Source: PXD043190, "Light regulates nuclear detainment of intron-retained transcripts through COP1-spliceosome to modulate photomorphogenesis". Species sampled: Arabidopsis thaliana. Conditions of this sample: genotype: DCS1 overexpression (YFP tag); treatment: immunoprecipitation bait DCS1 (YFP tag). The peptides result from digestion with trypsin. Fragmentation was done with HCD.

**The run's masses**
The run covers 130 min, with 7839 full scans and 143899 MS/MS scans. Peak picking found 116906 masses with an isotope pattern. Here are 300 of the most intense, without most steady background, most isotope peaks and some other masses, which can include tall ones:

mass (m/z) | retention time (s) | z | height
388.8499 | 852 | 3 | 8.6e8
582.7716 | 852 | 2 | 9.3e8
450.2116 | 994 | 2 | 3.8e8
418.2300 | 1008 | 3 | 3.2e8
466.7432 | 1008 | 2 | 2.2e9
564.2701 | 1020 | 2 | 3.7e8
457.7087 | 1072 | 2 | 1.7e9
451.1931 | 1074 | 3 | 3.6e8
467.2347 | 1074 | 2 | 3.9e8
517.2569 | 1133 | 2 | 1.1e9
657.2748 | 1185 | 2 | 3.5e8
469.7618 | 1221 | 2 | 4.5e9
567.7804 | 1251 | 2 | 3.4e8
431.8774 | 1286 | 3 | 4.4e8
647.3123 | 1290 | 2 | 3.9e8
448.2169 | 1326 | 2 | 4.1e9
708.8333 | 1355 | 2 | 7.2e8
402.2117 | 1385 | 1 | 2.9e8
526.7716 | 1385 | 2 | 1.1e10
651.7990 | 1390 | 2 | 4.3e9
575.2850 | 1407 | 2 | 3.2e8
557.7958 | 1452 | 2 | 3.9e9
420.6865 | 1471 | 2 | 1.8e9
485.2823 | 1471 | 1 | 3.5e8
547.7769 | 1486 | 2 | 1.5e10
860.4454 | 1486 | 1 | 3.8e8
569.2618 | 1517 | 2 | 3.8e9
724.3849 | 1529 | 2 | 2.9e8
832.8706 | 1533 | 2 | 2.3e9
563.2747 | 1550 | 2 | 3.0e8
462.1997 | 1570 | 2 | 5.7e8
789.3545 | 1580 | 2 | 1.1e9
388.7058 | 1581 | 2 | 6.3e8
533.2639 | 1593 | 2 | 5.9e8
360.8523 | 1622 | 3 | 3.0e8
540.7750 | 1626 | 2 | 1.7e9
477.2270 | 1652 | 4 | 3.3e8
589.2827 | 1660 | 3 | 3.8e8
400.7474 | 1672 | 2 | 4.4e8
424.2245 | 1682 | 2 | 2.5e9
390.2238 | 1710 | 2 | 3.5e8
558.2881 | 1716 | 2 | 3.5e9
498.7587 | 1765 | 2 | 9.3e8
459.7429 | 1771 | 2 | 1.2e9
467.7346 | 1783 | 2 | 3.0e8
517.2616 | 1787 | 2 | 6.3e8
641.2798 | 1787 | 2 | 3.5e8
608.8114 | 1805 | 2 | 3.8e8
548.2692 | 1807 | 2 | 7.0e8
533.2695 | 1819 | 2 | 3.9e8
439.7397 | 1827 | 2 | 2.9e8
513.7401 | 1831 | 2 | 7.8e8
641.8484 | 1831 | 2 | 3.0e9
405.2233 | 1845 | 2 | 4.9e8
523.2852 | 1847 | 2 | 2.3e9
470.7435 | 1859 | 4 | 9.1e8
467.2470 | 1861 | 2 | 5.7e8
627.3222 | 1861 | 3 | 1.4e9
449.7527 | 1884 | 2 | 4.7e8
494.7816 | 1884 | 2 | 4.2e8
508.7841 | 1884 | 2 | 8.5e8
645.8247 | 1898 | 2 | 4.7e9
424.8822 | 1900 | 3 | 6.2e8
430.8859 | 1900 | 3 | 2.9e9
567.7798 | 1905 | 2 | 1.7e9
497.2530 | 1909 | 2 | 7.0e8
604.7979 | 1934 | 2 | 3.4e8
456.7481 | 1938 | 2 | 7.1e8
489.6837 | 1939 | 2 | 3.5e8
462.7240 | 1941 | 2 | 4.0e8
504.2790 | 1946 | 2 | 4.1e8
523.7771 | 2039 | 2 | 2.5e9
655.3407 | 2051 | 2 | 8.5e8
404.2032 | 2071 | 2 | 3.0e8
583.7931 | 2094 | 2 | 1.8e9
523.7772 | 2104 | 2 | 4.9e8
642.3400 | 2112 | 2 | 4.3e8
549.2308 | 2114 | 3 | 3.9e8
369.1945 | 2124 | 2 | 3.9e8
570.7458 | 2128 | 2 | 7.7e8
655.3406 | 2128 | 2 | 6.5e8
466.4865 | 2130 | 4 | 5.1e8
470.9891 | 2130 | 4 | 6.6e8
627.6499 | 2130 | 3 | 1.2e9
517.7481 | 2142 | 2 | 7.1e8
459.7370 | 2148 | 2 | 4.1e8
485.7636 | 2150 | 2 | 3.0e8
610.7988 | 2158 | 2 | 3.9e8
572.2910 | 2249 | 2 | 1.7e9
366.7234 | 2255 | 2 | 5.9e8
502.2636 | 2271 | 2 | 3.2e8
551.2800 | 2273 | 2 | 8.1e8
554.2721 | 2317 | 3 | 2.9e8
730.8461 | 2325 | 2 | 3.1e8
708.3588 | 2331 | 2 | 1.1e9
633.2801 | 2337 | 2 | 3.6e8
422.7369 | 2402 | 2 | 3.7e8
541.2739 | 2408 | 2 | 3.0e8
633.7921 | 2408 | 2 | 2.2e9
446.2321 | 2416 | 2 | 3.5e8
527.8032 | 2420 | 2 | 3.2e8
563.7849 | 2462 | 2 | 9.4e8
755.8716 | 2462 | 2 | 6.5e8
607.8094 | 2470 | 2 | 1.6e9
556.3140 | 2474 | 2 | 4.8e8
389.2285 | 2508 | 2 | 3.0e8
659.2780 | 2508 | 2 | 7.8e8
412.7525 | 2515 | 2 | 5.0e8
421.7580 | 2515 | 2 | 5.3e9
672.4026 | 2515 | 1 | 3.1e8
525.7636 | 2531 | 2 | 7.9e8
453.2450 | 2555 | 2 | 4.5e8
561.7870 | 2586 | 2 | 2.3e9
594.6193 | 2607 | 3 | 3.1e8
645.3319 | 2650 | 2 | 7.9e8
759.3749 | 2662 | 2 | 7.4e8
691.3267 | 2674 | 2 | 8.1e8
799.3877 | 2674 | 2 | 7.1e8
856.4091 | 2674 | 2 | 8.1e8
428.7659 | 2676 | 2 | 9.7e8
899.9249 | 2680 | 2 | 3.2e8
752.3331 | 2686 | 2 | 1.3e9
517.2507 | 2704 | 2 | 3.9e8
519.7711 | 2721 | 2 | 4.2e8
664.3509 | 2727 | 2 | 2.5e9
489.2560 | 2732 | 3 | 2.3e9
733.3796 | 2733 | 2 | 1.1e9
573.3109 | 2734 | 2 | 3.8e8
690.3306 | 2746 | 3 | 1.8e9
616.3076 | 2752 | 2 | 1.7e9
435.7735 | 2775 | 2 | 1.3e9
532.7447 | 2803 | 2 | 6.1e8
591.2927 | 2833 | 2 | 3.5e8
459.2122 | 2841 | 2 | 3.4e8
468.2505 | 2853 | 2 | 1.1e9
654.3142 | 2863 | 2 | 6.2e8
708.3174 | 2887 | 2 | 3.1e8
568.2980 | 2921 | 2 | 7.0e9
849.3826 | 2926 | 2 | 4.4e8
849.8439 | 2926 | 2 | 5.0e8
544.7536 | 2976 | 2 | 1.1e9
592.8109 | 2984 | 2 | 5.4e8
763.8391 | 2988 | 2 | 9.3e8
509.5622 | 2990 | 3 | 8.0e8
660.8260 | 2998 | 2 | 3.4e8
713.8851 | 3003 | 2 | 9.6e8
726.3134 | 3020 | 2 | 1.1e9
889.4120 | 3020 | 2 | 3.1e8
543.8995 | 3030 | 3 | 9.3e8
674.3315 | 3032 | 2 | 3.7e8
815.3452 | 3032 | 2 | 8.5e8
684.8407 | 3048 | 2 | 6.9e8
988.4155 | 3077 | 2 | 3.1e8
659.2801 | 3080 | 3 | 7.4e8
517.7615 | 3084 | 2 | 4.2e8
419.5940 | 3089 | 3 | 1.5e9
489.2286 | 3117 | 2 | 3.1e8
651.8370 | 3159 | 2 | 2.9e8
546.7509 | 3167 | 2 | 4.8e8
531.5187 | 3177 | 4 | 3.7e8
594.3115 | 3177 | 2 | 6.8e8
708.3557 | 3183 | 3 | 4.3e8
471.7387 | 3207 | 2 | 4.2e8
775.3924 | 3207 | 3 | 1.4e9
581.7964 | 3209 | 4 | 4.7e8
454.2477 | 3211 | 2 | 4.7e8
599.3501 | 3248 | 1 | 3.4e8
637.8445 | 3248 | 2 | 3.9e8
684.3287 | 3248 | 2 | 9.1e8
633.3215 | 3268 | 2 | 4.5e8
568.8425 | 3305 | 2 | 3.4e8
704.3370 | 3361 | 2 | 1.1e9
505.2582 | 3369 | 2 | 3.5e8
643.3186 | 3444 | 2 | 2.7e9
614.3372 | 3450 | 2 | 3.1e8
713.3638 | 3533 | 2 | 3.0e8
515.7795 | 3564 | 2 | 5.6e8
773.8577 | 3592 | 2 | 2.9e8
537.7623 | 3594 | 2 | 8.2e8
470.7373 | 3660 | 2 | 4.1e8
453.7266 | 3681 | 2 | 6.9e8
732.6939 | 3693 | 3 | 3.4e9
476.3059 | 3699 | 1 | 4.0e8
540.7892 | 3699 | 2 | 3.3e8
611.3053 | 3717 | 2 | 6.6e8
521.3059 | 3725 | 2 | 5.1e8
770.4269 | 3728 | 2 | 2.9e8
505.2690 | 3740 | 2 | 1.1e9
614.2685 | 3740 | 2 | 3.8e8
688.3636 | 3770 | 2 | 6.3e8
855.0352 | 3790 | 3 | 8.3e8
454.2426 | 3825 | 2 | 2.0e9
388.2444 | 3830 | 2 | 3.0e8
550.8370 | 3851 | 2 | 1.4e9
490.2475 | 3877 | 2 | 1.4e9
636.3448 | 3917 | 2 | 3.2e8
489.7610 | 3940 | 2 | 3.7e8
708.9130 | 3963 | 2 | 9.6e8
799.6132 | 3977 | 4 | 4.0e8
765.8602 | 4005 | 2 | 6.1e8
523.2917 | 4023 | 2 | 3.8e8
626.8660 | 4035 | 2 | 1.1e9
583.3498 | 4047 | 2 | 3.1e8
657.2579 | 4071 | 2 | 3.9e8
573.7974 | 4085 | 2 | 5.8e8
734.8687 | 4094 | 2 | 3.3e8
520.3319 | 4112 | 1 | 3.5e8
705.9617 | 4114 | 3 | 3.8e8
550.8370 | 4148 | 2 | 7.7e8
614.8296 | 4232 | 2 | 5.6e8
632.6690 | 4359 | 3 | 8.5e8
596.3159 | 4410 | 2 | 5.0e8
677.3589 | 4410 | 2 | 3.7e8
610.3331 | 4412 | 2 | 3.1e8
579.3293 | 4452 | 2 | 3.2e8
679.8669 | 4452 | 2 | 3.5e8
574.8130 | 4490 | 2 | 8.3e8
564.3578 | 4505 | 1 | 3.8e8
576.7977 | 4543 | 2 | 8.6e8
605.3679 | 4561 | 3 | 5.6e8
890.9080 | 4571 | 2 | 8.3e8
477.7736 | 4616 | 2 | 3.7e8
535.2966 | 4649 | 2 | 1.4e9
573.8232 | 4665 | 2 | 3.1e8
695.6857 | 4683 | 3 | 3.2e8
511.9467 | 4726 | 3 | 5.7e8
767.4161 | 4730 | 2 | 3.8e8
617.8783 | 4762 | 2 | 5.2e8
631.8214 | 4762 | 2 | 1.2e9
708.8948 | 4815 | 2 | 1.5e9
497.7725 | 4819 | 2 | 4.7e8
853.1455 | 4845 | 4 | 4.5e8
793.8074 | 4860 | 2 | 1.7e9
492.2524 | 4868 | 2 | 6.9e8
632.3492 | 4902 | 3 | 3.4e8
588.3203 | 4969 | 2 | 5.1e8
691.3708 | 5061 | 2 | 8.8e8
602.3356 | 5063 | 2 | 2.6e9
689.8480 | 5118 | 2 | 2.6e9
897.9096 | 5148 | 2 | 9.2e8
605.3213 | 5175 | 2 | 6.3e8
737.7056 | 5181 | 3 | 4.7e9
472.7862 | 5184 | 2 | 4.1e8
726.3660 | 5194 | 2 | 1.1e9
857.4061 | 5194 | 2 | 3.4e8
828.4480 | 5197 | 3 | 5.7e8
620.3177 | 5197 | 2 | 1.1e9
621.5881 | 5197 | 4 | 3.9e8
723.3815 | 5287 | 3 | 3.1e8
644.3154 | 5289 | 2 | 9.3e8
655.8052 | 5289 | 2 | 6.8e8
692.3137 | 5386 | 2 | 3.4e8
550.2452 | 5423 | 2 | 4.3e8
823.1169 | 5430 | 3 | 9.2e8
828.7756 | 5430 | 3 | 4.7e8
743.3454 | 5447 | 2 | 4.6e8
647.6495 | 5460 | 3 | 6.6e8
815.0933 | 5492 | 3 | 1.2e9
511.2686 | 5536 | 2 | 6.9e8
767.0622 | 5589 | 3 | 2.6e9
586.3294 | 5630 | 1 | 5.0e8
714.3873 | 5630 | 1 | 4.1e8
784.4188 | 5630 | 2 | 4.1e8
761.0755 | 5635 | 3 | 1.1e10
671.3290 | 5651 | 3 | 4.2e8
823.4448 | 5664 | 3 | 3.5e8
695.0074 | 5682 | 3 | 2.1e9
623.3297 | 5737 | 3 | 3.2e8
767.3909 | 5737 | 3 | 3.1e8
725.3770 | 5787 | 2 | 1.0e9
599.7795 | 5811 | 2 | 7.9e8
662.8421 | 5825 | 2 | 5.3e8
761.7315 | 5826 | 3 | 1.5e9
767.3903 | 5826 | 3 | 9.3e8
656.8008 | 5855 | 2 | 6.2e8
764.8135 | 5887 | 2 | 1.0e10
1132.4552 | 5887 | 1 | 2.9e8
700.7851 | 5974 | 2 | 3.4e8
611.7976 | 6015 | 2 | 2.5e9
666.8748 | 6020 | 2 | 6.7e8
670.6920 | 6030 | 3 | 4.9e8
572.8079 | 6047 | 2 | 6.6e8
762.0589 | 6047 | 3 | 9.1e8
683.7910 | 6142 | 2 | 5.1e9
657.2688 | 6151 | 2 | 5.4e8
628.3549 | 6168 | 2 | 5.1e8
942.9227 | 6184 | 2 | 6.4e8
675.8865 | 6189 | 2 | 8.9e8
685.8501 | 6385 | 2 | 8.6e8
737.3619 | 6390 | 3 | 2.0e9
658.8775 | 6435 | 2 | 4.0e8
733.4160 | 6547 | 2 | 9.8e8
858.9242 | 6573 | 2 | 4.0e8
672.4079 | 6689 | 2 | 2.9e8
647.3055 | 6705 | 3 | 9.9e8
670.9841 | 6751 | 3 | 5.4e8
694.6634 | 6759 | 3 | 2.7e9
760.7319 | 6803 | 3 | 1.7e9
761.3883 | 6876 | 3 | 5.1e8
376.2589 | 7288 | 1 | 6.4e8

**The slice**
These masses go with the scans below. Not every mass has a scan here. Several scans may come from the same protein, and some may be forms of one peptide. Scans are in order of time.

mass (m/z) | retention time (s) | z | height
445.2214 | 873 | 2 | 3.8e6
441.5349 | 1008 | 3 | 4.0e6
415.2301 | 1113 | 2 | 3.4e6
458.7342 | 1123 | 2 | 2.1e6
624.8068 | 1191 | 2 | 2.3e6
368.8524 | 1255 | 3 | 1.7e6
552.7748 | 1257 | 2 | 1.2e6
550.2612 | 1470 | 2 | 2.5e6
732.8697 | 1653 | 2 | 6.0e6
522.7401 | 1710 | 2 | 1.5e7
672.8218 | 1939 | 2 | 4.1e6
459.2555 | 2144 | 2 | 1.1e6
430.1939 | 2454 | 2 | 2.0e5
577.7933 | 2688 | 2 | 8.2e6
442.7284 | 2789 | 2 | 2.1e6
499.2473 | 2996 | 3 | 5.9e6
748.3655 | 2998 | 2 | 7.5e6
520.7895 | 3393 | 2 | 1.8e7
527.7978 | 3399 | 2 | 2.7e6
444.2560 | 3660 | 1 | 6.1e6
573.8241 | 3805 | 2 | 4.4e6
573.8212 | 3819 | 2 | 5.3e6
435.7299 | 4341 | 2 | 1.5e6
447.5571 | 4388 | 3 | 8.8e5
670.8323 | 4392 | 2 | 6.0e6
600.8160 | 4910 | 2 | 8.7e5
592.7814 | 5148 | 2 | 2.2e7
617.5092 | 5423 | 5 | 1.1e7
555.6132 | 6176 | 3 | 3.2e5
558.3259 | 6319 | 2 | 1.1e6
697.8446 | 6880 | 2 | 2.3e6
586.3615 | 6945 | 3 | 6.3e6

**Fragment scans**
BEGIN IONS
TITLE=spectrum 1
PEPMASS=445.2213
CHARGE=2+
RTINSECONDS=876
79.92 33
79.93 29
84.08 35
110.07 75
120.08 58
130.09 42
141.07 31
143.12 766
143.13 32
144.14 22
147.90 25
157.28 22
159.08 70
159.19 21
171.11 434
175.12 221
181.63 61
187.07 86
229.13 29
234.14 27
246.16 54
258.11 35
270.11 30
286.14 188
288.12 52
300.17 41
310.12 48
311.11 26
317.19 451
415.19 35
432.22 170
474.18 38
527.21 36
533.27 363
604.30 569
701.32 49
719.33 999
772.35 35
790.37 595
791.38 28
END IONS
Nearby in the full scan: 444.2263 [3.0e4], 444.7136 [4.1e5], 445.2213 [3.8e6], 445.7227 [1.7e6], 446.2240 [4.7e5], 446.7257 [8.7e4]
Shortlist:
- VADATDAAR | 99%
Fragment ions: 175.12: y(1), 246.16: y(2), 317.19: y(3), 432.22: y(4), 533.27: y(5), 604.30: y(6), 719.33: y(7), 790.37: y(8), 171.11: b(2), 286.14: b(3), 229.13: y(2)-NH3, 300.17: y(3)-NH3, 415.19: y(4)-NH3, 701.32: y(7)-H2O, 772.35: y(8)-H2O, 143.12: a(2), 159.08: int(AD-CO), 187.07: int(AD), 258.11: int(ADA), 270.11: int(DAT-H2O), 288.12: int(DAT)

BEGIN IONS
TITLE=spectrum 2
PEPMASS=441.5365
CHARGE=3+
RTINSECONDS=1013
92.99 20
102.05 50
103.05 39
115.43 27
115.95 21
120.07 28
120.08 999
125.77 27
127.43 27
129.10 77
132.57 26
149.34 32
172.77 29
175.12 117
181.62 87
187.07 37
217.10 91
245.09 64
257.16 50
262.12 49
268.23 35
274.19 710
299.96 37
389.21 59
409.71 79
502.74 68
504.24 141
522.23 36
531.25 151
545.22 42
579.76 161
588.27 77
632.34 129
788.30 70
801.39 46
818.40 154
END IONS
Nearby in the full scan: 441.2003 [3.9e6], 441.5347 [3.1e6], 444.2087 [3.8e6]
Shortlist:
- FNGGEGEKDDVR | 99%
Fragment ions: 175.12: y(1), 274.19: y(2), 389.21: y(3), 504.24: y(4), 632.34: y(5), 818.40: y(7), 409.71: y(7)²⁺, 502.74: y(9)²⁺, 531.25: y(10)²⁺, 588.27: y(11)²⁺, 262.12: b(2), 257.16: y(2)-NH3, 579.76: y(11)-NH3²⁺, 245.09: b(2)-NH3, 187.07: int(GE), 102.05: imm E, 120.08: imm F

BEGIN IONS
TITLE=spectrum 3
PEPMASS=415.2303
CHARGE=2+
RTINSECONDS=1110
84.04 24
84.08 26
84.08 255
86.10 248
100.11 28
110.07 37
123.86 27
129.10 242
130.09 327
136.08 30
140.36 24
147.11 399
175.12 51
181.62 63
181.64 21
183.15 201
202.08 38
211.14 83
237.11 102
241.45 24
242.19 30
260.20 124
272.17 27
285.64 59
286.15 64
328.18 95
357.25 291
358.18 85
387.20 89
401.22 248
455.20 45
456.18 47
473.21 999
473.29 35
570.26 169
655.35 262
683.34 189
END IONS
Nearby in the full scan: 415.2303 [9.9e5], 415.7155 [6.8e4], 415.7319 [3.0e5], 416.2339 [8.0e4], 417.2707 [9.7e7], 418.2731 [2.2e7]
Shortlist:
- RNSDPIK | 70%
Fragment ions: 147.11: y(1), 260.20: y(2), 357.25: y(3), 358.18: b(3), 473.21: b(4), 237.11: b(4)²⁺, 570.26: b(5), 285.64: b(5)²⁺, 683.34: b(6), 129.10: y(1)-H2O, 130.09: y(1)-NH3, 242.19: y(2)-H2O, 455.20: b(4)-H2O, 456.18: b(4)-NH3, 655.35: a(6), 183.15: int(PI-CO), 202.08: int(NS), 211.14: int(PI), 84.08: imm K-NH3, 86.10: imm L/I

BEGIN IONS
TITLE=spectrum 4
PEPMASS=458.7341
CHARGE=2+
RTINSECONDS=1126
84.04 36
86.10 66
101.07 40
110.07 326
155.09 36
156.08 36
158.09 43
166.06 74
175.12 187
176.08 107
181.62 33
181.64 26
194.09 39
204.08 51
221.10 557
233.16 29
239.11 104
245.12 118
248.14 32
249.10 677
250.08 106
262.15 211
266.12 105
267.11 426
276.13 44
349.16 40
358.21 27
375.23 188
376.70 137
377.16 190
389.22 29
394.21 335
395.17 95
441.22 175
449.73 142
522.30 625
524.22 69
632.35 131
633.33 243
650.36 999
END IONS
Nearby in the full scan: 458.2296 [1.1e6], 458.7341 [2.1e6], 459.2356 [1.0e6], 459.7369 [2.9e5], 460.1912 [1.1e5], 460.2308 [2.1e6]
Shortlist:
- EHQFISR | 99%
Fragment ions: 175.12: y(1), 262.15: y(2), 375.23: y(3), 522.30: y(4), 650.36: y(5), 394.21: y(6)²⁺, 267.11: b(2), 395.17: b(3), 158.09: y(1)-NH3, 245.12: y(2)-NH3, 358.21: y(3)-NH3, 632.35: y(5)-H2O, 633.33: y(5)-NH3, 249.10: b(2)-H2O, 377.16: b(3)-H2O, 524.22: b(4)-H2O, 239.11: a(2), 449.73: parent-H2O²⁺, 248.14: int(QF-CO), 266.12: int(HQ), 276.13: int(QF), 389.22: int(QFI), 84.04: imm E-H2O, 86.10: imm L/I, 101.07: imm Q, 110.07: imm H

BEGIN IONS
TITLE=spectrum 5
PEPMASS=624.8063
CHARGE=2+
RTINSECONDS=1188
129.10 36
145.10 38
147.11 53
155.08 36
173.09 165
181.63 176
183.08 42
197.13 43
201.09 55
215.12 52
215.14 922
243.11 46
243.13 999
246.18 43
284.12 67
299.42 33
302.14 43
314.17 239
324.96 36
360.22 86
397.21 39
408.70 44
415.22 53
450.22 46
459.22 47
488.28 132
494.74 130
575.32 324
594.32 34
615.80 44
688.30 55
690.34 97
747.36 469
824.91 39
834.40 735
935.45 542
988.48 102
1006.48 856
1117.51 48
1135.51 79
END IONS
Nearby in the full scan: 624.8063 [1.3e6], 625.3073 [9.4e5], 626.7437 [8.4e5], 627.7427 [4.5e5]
Shortlist:
- LEATSGDSGANVK | 99%
Fragment ions: 147.11: y(1), 246.18: y(2), 360.22: y(3), 488.28: y(5), 575.32: y(6), 690.34: y(7), 747.36: y(8), 834.40: y(9), 935.45: y(10), 1006.48: y(11), 1135.51: y(12), 243.13: b(2), 314.17: b(3), 415.22: b(4), 129.10: y(1)-H2O, 408.70: y(9)-H2O²⁺, 459.22: y(10)-H2O²⁺, 494.74: y(11)-H2O²⁺, 1117.51: y(12)-H2O, 397.21: b(4)-H2O, 215.14: a(2), 615.80: parent-H2O²⁺, 145.10: int(AT-CO), 155.08: int(AT-H2O), 173.09: int(AT), 183.08: int(EA-H2O), 201.09: int(EA)

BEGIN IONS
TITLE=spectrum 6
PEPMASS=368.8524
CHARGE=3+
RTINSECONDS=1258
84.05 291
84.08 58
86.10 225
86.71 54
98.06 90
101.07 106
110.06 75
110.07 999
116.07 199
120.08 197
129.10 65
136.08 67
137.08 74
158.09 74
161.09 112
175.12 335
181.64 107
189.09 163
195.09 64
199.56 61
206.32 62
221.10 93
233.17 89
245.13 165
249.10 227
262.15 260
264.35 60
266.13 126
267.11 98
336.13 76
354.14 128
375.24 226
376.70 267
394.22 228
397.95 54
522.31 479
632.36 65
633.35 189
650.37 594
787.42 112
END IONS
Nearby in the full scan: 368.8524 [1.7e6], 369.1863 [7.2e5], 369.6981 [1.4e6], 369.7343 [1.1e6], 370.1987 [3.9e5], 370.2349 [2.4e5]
Against scan 4, this peptide measures about 188.08 Da heavier. Recurring here: scan 4's y(1), y(2), y(3), y(4), y(5) and y(6)²⁺.
Shortlist:
- TSEHQFISR | 99%
Fragment ions: 175.12: y(1), 262.15: y(2), 375.24: y(3), 522.31: y(4), 650.37: y(5), 394.22: y(6)²⁺, 189.09: b(2), 158.09: y(1)-NH3, 245.13: y(2)-NH3, 632.36: y(5)-H2O, 633.35: y(5)-NH3, 161.09: a(2), 249.10: int(EH-H2O), 266.13: int(HQ), 267.11: int(EH), 336.13: int(SEH-H2O), 354.14: int(SEH), 84.05: imm E-H2O, 86.10: imm L/I, 101.07: imm Q, 110.07: imm H, 120.08: imm F

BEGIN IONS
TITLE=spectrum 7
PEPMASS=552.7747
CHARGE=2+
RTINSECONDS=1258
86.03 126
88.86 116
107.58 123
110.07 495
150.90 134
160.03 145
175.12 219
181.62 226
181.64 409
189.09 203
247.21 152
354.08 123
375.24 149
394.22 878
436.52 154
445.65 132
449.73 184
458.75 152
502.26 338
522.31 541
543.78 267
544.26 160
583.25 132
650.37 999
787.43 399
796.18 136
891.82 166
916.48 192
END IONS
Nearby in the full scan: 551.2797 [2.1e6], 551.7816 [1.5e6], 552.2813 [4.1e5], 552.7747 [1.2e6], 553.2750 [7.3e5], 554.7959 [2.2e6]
The same neutral mass as scan 6, in a different charge state and at about the same time. Recurring here: that scan's b(2), y(1), y(3), y(4), y(5) and y(6)²⁺.
Shortlist:
- TSEHQFISR | 99%
Fragment ions: 175.12: y(1), 375.24: y(3), 522.31: y(4), 650.37: y(5), 787.43: y(6), 394.22: y(6)²⁺, 916.48: y(7), 458.75: y(7)²⁺, 502.26: y(8)²⁺, 189.09: b(2), 583.25: b(5), 449.73: y(7)-H2O²⁺, 543.78: parent-H2O²⁺, 544.26: parent-NH3²⁺, 110.07: imm H

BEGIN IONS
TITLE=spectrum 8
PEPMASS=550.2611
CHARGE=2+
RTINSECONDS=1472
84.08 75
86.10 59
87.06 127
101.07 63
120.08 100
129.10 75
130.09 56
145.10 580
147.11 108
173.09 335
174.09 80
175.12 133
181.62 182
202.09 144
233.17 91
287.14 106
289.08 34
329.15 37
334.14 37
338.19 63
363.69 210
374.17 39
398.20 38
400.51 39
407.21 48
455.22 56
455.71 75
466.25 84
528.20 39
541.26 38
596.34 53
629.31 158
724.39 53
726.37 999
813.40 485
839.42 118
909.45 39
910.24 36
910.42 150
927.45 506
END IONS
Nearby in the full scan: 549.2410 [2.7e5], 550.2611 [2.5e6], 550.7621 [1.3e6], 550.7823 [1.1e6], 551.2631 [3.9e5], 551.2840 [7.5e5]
Shortlist:
- TANSPYQYR | 99%
Fragment ions: 175.12: y(1), 338.19: y(2), 466.25: y(3), 629.31: y(4), 726.37: y(5), 363.69: y(5)²⁺, 813.40: y(6), 407.21: y(6)²⁺, 927.45: y(7), 173.09: b(2), 287.14: b(3), 374.17: b(4), 398.20: y(6)-H2O²⁺, 909.45: y(7)-H2O, 910.42: y(7)-NH3, 455.22: y(7)-H2O²⁺, 455.71: y(7)-NH3²⁺, 145.10: a(2), 541.26: parent-H2O²⁺, 174.09: int(NS-CO), 202.09: int(NS), 87.06: imm N, 101.07: imm Q

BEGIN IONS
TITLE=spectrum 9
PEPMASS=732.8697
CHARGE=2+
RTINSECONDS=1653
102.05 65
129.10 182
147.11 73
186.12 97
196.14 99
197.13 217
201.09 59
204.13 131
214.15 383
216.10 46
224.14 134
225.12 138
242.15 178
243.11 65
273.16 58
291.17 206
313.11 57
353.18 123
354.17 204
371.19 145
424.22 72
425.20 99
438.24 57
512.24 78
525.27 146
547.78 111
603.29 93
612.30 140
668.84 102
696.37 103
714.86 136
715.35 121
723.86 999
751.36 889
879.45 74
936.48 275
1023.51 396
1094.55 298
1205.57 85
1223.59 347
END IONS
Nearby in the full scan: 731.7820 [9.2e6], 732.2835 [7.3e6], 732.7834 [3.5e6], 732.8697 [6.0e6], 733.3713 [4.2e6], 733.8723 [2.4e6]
Shortlist:
- QLEASGKPESFSGK | 99%
Fragment ions: 147.11: y(1), 204.13: y(2), 291.17: y(3), 438.24: y(4), 525.27: y(5), 751.36: y(7), 879.45: y(8), 936.48: y(9), 1023.51: y(10), 1094.55: y(11), 547.78: y(11)²⁺, 1223.59: y(12), 612.30: y(12)²⁺, 668.84: y(13)²⁺, 242.15: b(2), 371.19: b(3), 129.10: y(1)-H2O, 186.12: y(2)-H2O, 273.16: y(3)-H2O, 1205.57: y(12)-H2O, 603.29: y(12)-H2O²⁺, 224.14: b(2)-H2O, 225.12: b(2)-NH3, 353.18: b(3)-H2O, 354.17: b(3)-NH3, 424.22: b(4)-H2O, 425.20: b(4)-NH3, 696.37: b(7)-H2O, 214.15: a(2), 723.86: parent-H2O²⁺, 201.09: int(EA), 216.10: int(ASG), 102.05: imm E

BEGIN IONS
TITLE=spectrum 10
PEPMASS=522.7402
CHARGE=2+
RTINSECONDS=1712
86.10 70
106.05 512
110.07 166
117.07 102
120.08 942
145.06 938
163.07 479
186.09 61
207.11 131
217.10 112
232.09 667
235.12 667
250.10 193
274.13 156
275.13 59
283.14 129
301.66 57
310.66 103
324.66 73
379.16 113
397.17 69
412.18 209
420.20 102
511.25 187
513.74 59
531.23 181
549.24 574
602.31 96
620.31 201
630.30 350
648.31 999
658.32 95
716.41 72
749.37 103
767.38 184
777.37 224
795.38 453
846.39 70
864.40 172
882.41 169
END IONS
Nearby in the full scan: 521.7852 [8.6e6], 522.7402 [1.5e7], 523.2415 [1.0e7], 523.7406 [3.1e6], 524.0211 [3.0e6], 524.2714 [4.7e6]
Shortlist:
- HPGQEVFSGS | 99%
Fragment ions: 106.05: y(1), 163.07: y(2), 250.10: y(3), 397.17: y(4), 235.12: b(2), 420.20: b(4), 549.24: b(5), 275.13: b(5)²⁺, 648.31: b(6), 324.66: b(6)²⁺, 795.38: b(7), 882.41: b(8), 145.06: y(2)-H2O, 232.09: y(3)-H2O, 379.16: y(4)-H2O, 274.13: b(3)-H2O, 531.23: b(5)-H2O, 630.30: b(6)-H2O, 777.37: b(7)-H2O, 864.40: b(8)-H2O, 620.31: a(6), 767.38: a(7), 513.74: parent-H2O²⁺, 186.09: int(GQ), 283.14: int(PGQ), 412.18: int(PGQE), 511.25: int(PGQEV), 658.32: int(PGQEVF), 110.07: imm H, 120.08: imm F

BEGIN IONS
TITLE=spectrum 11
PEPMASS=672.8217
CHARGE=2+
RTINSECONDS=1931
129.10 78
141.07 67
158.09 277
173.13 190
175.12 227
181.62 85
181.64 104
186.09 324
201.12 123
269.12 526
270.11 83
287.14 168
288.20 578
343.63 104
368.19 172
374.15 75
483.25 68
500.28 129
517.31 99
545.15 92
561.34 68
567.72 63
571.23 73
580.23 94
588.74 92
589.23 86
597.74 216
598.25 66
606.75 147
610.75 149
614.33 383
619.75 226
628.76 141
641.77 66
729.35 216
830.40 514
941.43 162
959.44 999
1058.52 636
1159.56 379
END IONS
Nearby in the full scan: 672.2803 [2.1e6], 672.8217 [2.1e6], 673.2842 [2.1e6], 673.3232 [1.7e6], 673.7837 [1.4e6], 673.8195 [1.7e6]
Shortlist:
- NATVETDNPDLR | 99%
Fragment ions: 175.12: y(1), 288.20: y(2), 500.28: y(4), 614.33: y(5), 729.35: y(6), 830.40: y(7), 959.44: y(8), 1058.52: y(9), 1159.56: y(10), 186.09: b(2), 287.14: b(3), 483.25: y(4)-NH3, 941.43: y(8)-H2O, 269.12: b(3)-H2O, 270.11: b(3)-NH3, 368.19: b(4)-H2O, 158.09: a(2), 173.13: int(TV-CO), 201.12: int(TV)

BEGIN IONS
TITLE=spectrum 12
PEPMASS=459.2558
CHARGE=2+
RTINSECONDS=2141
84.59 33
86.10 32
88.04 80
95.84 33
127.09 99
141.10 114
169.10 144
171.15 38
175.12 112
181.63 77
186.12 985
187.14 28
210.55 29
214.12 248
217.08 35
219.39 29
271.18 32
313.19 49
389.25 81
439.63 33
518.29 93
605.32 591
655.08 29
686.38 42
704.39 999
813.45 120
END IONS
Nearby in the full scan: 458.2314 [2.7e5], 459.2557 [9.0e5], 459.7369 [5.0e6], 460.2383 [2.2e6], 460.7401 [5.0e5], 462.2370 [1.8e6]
Shortlist:
- NVVSETLR | 99%
Fragment ions: 175.12: y(1), 389.25: y(3), 518.29: y(4), 605.32: y(5), 704.39: y(6), 214.12: b(2), 313.19: b(3), 271.18: y(2)-NH3, 686.38: y(6)-H2O, 186.12: a(2), 217.08: int(SE), 86.10: imm L/I

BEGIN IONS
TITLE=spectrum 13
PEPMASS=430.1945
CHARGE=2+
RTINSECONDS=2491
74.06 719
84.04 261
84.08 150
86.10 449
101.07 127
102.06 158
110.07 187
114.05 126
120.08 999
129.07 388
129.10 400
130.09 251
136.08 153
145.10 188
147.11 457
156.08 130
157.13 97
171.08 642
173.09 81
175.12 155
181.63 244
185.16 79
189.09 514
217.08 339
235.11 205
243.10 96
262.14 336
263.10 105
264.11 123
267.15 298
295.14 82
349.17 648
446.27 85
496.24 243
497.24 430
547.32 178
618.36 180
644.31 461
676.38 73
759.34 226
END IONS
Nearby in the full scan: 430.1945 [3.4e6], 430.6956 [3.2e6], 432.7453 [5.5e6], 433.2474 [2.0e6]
Shortlist:
- TDFFSDK | 95%
Fragment ions: 147.11: y(1), 262.14: y(2), 349.17: y(3), 496.24: y(4), 217.08: b(2), 129.10: y(1)-H2O, 130.09: y(1)-NH3, 74.06: a(1), 189.09: a(2), 235.11: int(FS), 263.10: int(DF), 267.15: int(FF-CO), 295.14: int(FF), 84.08: imm K-NH3, 120.08: imm F

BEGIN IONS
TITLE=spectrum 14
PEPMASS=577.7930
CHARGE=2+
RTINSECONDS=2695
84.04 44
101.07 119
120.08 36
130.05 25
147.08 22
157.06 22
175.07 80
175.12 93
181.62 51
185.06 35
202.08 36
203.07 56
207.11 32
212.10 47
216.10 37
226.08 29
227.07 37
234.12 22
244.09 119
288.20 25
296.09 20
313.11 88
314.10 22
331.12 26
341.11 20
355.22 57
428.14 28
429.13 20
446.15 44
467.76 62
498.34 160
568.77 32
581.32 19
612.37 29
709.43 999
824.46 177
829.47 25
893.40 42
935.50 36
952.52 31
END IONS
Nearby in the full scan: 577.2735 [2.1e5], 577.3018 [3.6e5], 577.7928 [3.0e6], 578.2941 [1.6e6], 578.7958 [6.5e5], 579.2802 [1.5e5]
Shortlist:
- DSQDPNPLIR | 99%
Fragment ions: 175.12: y(1), 288.20: y(2), 498.34: y(4), 709.43: y(6), 355.22: y(6)²⁺, 824.46: y(7), 952.52: y(8), 203.07: b(2), 331.12: b(3), 446.15: b(4), 935.50: y(8)-NH3, 467.76: y(8)-H2O²⁺, 185.06: b(2)-H2O, 313.11: b(3)-H2O, 314.10: b(3)-NH3, 428.14: b(4)-H2O, 429.13: b(4)-NH3, 175.07: a(2), 212.10: int(PN), 216.10: int(SQ), 244.09: int(QD), 84.04: imm Q-NH3, 101.07: imm Q

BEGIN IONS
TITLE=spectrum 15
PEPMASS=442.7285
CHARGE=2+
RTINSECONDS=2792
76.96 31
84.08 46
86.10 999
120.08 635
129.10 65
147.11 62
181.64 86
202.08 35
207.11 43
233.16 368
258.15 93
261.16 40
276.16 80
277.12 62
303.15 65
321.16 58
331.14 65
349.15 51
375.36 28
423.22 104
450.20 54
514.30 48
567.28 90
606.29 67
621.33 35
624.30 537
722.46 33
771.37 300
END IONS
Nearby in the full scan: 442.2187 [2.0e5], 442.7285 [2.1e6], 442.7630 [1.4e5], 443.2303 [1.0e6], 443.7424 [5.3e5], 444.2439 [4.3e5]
Shortlist:
- IFGGSFEK | 99%
Fragment ions: 147.11: y(1), 276.16: y(2), 423.22: y(3), 567.28: y(5), 624.30: y(6), 771.37: y(7), 261.16: b(2), 129.10: y(1)-H2O, 258.15: y(2)-H2O, 606.29: y(6)-H2O, 233.16: a(2), 202.08: int(GGS), 277.12: int(FE), 349.15: int(FGGS), 84.08: imm K-NH3, 86.10: imm L/I, 120.08: imm F

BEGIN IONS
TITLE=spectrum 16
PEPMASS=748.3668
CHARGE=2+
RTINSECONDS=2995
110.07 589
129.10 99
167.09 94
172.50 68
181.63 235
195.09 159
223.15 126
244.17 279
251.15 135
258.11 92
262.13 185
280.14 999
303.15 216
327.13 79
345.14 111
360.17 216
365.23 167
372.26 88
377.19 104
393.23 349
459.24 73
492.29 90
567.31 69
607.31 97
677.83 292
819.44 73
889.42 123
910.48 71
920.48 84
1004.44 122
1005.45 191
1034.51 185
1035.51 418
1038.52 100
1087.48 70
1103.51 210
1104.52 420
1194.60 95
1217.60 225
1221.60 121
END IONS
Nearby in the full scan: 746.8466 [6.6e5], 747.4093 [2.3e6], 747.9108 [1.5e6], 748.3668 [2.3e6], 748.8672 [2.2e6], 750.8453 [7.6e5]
Shortlist:
- AAHLVDSTNQVGHF | 99%
Fragment ions: 303.15: y(2), 360.17: y(3), 459.24: y(4), 889.42: y(8), 1004.44: y(9), 1103.51: y(10), 280.14: b(3), 393.23: b(4), 492.29: b(5), 262.13: b(3)-H2O, 365.23: a(4), 167.09: int(GH-CO), 195.09: int(GH), 223.15: int(HL-CO), 251.15: int(HL), 110.07: imm H

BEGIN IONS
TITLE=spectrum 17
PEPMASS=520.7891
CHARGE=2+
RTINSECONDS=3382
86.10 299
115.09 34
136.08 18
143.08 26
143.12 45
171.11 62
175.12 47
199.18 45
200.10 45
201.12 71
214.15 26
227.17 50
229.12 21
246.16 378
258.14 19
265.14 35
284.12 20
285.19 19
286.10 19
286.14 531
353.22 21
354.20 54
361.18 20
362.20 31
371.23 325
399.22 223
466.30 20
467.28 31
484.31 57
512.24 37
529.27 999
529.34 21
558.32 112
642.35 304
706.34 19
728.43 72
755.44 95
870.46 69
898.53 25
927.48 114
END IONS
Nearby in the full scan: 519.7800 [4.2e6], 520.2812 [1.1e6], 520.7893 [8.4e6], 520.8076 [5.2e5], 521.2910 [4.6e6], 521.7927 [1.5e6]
Shortlist:
- LGDIIPADAR | 99%
Fragment ions: 175.12: y(1), 246.16: y(2), 361.18: y(3), 529.27: y(5), 265.14: y(5)²⁺, 642.35: y(6), 755.44: y(7), 870.46: y(8), 927.48: y(9), 171.11: b(2), 286.14: b(3), 399.22: b(4), 512.24: y(5)-NH3, 143.12: a(2), 258.14: a(3), 371.23: a(4), 199.18: int(II-CO), 201.12: int(DI-CO), 227.17: int(II), 229.12: int(DI), 284.12: int(PAD), 86.10: imm L/I

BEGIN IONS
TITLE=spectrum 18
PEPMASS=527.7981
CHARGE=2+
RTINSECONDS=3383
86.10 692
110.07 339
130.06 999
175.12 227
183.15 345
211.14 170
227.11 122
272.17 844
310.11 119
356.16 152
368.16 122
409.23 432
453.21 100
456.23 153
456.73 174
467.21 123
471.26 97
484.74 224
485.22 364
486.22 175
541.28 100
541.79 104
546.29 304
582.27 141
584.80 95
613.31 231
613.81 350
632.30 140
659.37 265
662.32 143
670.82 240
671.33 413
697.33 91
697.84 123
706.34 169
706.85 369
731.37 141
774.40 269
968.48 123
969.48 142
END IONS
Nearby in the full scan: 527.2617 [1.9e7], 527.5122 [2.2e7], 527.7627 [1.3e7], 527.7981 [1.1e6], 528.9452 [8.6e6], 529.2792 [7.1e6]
Shortlist:
- LPLVAEAADR | 99%
Fragment ions: 175.12: y(1), 632.30: y(6), 731.37: y(7), 471.26: y(9)²⁺, 211.14: b(2), 183.15: a(2), 86.10: imm L/I

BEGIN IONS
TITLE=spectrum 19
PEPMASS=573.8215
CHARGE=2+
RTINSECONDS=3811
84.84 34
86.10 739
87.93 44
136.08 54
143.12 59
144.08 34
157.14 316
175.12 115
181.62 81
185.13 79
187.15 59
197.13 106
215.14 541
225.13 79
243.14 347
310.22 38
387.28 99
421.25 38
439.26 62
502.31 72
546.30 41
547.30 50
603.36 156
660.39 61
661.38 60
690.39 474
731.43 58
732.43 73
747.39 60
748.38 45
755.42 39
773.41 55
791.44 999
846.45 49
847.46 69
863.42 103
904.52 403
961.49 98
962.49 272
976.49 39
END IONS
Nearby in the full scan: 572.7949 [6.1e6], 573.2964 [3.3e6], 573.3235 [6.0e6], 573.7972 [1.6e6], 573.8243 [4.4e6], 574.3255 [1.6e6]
Shortlist:
- ELITSTDVIR | 99%
Fragment ions: 175.12: y(1), 387.28: y(3), 502.31: y(4), 603.36: y(5), 690.39: y(6), 791.44: y(7), 904.52: y(8), 243.14: b(2), 225.13: b(2)-H2O, 439.26: b(4)-H2O, 215.14: a(2), 86.10: imm L/I

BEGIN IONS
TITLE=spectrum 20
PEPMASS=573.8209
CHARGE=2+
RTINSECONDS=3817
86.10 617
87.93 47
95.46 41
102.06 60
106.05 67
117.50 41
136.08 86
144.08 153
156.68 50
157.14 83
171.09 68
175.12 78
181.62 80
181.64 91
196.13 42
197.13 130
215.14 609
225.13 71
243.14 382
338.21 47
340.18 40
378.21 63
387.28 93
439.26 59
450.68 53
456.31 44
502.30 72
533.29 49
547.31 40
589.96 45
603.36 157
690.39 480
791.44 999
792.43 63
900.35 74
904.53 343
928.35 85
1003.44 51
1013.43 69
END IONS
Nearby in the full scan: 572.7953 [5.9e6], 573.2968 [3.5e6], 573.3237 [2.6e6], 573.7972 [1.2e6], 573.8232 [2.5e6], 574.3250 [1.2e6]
The same precursor as scan 19 and at about the same time. Recurring here: scan 19's b(2), y(1), y(3), y(4), y(5), y(6), y(7) and y(8).
Shortlist:
- ELITSTDVIR | 99%
Fragment ions: 175.12: y(1), 387.28: y(3), 502.30: y(4), 603.36: y(5), 690.39: y(6), 791.44: y(7), 904.53: y(8), 243.14: b(2), 225.13: b(2)-H2O, 338.21: b(3)-H2O, 439.26: b(4)-H2O, 102.06: a(1), 215.14: a(2), 86.10: imm L/I

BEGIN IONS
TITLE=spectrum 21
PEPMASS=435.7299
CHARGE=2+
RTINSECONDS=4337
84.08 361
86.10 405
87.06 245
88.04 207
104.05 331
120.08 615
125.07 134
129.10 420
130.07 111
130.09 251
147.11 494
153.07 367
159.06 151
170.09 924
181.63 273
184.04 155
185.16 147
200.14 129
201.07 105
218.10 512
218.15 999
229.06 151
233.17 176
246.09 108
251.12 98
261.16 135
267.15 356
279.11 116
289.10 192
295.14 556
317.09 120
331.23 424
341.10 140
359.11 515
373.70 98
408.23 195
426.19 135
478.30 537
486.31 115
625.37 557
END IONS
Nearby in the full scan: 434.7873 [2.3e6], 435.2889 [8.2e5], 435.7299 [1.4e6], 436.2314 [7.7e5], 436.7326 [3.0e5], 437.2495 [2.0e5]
Shortlist:
- NMFFIAK | 99%
Fragment ions: 147.11: y(1), 218.15: y(2), 331.23: y(3), 478.30: y(4), 625.37: y(5), 246.09: b(2), 129.10: y(1)-H2O, 130.09: y(1)-NH3, 200.14: y(2)-H2O, 229.06: b(2)-NH3, 87.06: a(1), 218.10: a(2), 233.17: int(FI-CO), 251.12: int(MF-CO), 261.16: int(FI), 267.15: int(FF-CO), 279.11: int(MF), 295.14: int(FF), 408.23: int(FFI), 426.19: int(MFF), 84.08: imm K-NH3, 86.10: imm L/I, 104.05: imm M, 120.08: imm F

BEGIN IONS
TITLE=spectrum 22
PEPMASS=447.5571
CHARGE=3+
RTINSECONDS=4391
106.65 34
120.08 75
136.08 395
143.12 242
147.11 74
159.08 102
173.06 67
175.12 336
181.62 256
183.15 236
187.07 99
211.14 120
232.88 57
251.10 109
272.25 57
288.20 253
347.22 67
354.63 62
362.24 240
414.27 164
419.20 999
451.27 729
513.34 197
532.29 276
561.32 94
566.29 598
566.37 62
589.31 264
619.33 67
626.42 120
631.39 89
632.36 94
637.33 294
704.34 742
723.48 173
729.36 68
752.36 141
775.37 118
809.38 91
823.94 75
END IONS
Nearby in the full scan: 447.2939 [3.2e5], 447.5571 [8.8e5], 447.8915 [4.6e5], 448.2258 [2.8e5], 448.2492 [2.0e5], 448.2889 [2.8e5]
Shortlist:
- RFDLGDADYLR | 99%
Fragment ions: 175.12: y(1), 288.20: y(2), 451.27: y(3), 566.29: y(4), 637.33: y(5), 752.36: y(6), 809.38: y(7), 419.20: b(3), 532.29: b(4), 589.31: b(5), 704.34: b(6), 775.37: b(7), 561.32: a(5), 159.08: int(DA-CO), 173.06: int(GD), 187.07: int(DA), 120.08: imm F, 136.08: imm Y

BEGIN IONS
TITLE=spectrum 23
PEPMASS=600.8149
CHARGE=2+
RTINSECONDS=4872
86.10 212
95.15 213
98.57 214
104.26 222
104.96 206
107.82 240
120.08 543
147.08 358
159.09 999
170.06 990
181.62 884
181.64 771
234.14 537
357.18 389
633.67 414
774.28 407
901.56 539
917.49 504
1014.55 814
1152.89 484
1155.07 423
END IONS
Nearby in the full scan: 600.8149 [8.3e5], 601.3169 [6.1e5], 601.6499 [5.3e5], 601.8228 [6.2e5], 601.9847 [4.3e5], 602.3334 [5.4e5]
Shortlist: no confident match

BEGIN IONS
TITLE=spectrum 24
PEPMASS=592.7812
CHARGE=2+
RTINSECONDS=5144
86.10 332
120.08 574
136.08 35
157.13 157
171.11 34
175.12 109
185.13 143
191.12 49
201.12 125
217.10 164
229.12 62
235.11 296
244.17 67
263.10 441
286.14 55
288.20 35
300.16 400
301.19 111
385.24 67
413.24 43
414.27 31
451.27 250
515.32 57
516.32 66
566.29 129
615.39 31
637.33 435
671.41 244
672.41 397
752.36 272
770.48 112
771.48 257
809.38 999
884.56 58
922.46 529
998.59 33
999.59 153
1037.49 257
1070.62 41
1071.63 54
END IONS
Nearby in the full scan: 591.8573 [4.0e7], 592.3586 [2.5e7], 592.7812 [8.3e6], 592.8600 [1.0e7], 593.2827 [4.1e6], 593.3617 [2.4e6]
Relative to scan 22, this peptide measures about 156.10 Da lighter. Recurring here: scan 22's y(1), y(2), y(3), y(4), y(5), y(6) and y(7). Shifted by that mass: that scan's b(3) to 263.10 (b(2) here).
Shortlist:
- FDLGDADYLR | 99%
Fragment ions: 175.12: y(1), 288.20: y(2), 451.27: y(3), 566.29: y(4), 637.33: y(5), 752.36: y(6), 809.38: y(7), 922.46: y(8), 1037.49: y(9), 263.10: b(2), 235.11: a(2), 171.11: int(LG), 201.12: int(DL-CO), 229.12: int(DL), 286.14: int(DLG), 86.10: imm L/I, 120.08: imm F, 136.08: imm Y
Probably co-isolated: LADLVGVTLGPK (2+, m/z 591.86): 185.13: b(2), 244.17: y(2), 300.16: b(3), 301.19: y(3), 413.24: b(4), 414.27: y(4), 515.32: y(5), 671.41: y(7), 770.48: y(8), 998.59: y(10)

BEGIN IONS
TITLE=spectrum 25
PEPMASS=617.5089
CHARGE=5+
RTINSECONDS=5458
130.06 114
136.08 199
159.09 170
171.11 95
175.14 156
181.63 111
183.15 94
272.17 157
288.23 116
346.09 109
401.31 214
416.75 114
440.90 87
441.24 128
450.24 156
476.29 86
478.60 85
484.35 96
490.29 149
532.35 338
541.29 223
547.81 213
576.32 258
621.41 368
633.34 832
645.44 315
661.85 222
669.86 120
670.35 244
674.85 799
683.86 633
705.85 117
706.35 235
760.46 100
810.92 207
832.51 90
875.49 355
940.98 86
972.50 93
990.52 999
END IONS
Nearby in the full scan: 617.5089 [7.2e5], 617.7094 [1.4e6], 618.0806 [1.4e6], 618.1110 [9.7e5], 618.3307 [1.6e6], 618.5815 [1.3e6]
Shortlist: none found

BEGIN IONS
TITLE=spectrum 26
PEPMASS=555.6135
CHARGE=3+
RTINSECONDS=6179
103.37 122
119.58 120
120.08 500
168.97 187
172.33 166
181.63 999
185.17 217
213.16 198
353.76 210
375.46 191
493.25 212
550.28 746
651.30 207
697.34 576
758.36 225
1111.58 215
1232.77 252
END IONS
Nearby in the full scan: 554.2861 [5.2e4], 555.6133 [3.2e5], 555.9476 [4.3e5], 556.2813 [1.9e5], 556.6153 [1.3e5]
Shortlist:
- IVLDSDDPLFGGFNR | 90%
Fragment ions: 493.25: y(4), 550.28: y(5), 697.34: y(6), 213.16: b(2), 758.36: b(7), 185.17: a(2), 120.08: imm F

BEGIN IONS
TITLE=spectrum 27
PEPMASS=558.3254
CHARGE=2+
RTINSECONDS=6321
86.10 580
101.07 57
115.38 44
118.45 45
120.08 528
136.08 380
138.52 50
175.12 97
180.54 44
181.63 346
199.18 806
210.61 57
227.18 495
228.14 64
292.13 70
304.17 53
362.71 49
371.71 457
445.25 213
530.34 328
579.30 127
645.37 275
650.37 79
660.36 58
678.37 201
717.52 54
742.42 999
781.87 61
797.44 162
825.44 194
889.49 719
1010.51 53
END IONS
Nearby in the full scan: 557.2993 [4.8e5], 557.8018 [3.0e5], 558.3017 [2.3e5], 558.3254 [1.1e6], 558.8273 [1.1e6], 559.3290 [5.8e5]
Shortlist:
- LIFPDLLER | 99%
Fragment ions: 175.12: y(1), 304.17: y(2), 530.34: y(4), 645.37: y(5), 742.42: y(6), 371.71: y(6)²⁺, 889.49: y(7), 445.25: y(7)²⁺, 227.18: b(2), 362.71: y(6)-H2O²⁺, 199.18: a(2), 86.10: imm L/I, 120.08: imm F

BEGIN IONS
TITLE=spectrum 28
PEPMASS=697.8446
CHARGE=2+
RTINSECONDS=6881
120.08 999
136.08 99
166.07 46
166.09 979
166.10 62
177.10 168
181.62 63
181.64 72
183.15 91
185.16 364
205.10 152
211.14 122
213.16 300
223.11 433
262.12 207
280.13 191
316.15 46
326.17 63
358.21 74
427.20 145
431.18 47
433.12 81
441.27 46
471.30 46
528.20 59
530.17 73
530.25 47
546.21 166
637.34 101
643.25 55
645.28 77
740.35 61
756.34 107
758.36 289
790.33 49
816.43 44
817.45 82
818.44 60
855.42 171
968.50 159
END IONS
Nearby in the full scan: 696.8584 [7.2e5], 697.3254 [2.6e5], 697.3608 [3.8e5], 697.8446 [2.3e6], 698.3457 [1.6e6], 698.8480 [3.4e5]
Compared with scan 26, this peptide measures about 270.14 Da lighter. The peaks in common include scan 26's b(2) and b(7). Shifted by that mass: that scan's y(4) to 223.11 (y(2) here), y(5) to 280.13 (y(3) here), y(6) to 427.20 (y(4) here).
Shortlist:
- IVLDSDDPLFGGF | 99%
Fragment ions: 166.09: y(1), 223.11: y(2), 280.13: y(3), 427.20: y(4), 637.34: y(6), 213.16: b(2), 441.27: b(4), 758.36: b(7), 855.42: b(8), 968.50: b(9), 205.10: y(2)-H2O, 262.12: y(3)-H2O, 740.35: b(7)-H2O, 185.16: a(2), 183.15: int(PL-CO), 211.14: int(PL), 316.15: int(LDS), 326.17: int(DPL), 358.21: int(PLF), 431.18: int(LDSD), 433.12: int(DSDD), 120.08: imm F

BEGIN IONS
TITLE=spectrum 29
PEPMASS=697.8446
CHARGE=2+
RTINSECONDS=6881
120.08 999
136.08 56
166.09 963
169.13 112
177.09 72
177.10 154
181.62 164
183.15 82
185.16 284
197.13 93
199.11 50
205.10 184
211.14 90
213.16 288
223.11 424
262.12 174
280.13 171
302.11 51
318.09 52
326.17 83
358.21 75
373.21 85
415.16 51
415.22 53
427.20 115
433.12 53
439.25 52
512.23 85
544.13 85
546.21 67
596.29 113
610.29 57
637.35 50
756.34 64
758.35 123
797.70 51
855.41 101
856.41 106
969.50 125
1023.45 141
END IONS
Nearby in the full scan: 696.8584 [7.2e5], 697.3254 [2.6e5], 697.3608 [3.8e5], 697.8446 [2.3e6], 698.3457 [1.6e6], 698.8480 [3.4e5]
The same precursor as scan 28 and at about the same time. Shared peaks include scan 28's b(2), b(7), b(8), y(1), y(2), y(3) and y(4).
Shortlist:
- IVLDSDDPLFGGF | 99%
Fragment ions: 166.09: y(1), 223.11: y(2), 280.13: y(3), 427.20: y(4), 213.16: b(2), 758.35: b(7), 855.41: b(8), 205.10: y(2)-H2O, 262.12: y(3)-H2O, 185.16: a(2), 183.15: int(PL-CO), 211.14: int(PL), 318.09: int(DSD), 326.17: int(DPL), 358.21: int(PLF), 415.22: int(VLDS), 120.08: imm F, 856.41: b(8) iso1

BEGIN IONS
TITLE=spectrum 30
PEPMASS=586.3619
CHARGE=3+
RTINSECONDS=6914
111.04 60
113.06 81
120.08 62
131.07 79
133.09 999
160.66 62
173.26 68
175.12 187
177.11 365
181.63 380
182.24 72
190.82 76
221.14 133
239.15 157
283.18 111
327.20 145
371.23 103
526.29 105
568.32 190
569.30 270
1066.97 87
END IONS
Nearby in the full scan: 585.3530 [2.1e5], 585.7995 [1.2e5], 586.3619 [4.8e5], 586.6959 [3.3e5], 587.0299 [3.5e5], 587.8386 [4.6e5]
Shortlist: no reliable match

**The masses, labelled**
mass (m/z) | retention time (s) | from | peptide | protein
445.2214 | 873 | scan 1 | VADATDAAR | AHA1 (or a close relative)
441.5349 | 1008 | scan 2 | FNGGEGEKDDVR | CYP81F4
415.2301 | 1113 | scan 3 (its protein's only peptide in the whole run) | RNSDPIK (uncertain) | IQD5, if the peptide is right (rests on one peptide)
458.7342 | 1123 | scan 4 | EHQFISR | SBE2.2
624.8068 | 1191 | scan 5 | LEATSGDSGANVK | VHA-G2
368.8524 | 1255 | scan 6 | TSEHQFISR | SBE2.2
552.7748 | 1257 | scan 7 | TSEHQFISR | SBE2.2
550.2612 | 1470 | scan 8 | TANSPYQYR | ADNT1
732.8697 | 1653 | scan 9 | QLEASGKPESFSGK | PSBO2
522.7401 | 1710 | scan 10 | HPGQEVFSGS | AHA1 (or a close relative)
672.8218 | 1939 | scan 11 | NATVETDNPDLR | BETAB-AD (or a close relative)
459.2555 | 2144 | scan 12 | NVVSETLR | CYP81F4
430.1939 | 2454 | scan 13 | TDFFSDK | AHA1
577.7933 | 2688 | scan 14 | DSQDPNPLIR | BETAB-AD (or a close relative)
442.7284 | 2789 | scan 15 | IFGGSFEK | CYP81F4
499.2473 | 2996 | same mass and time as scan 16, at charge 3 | AAHLVDSTNQVGHF | AHA1 (or a close relative)
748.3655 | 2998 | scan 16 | AAHLVDSTNQVGHF | AHA1 (or a close relative)
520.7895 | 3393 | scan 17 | LGDIIPADAR | AHA1 (or a close relative)
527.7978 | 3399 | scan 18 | LPLVAEAADR | TIC20-V
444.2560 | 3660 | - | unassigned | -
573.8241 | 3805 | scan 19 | ELITSTDVIR | BETAB-AD (or a close relative)
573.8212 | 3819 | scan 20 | ELITSTDVIR | BETAB-AD (or a close relative)
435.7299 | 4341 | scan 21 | NMFFIAK | BETAB-AD (or a close relative)
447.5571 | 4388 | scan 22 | RFDLGDADYLR | SBE2.2
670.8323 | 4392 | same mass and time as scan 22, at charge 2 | RFDLGDADYLR | SBE2.2
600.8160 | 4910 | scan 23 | unassigned | -
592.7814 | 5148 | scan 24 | FDLGDADYLR | SBE2.2
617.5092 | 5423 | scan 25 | unassigned | -
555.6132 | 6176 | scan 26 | IVLDSDDPLFGGFNR | SBE2.2
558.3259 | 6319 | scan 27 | LIFPDLLER | TIC20-V
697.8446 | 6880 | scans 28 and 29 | IVLDSDDPLFGGF | SBE2.2
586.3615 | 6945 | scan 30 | unassigned | -

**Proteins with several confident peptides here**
- Scans 1, 10, 13, 16 and 17: 5 peptides of ATPase 1, plasma membrane-type (AHA1, P20649). These scans cover residues 158-167, 191-200, 223-236, 605-613 and 734-740 of its 949 residues. 4 of the peptides could also come from a close relative.
- Scans 2, 12 and 15: 3 peptides of Cytochrome P450 81F4 (CYP81F4, Q9SZU1). These scans cover residues 231-238, 350-357 and 412-423 of its 501 residues.
- Scans 4, 6, 7, 22, 24, 26, 28 and 29: 6 peptides of 1,4-alpha-glucan-branching enzyme 2-2, chloroplastic/amyloplastic (SBE2.2, Q9LZS3). These scans cover residues 670-680, 702-710 and 752-766 of its 805 residues.
- Scans 11, 14, 19, 20 and 21: 4 peptides of Beta-adaptin-like protein B (BETAB-AD, Q9SUS3). These scans cover residues 96-105, 269-278, 510-521 and 829-835 of its 894 residues. Each could also come from a close relative.
- Scans 18 and 27: 2 peptides of Protein TIC 20-v, chloroplastic (TIC20-V, Q9FM67). These scans cover residues 146-154 and 197-206 of its 209 residues.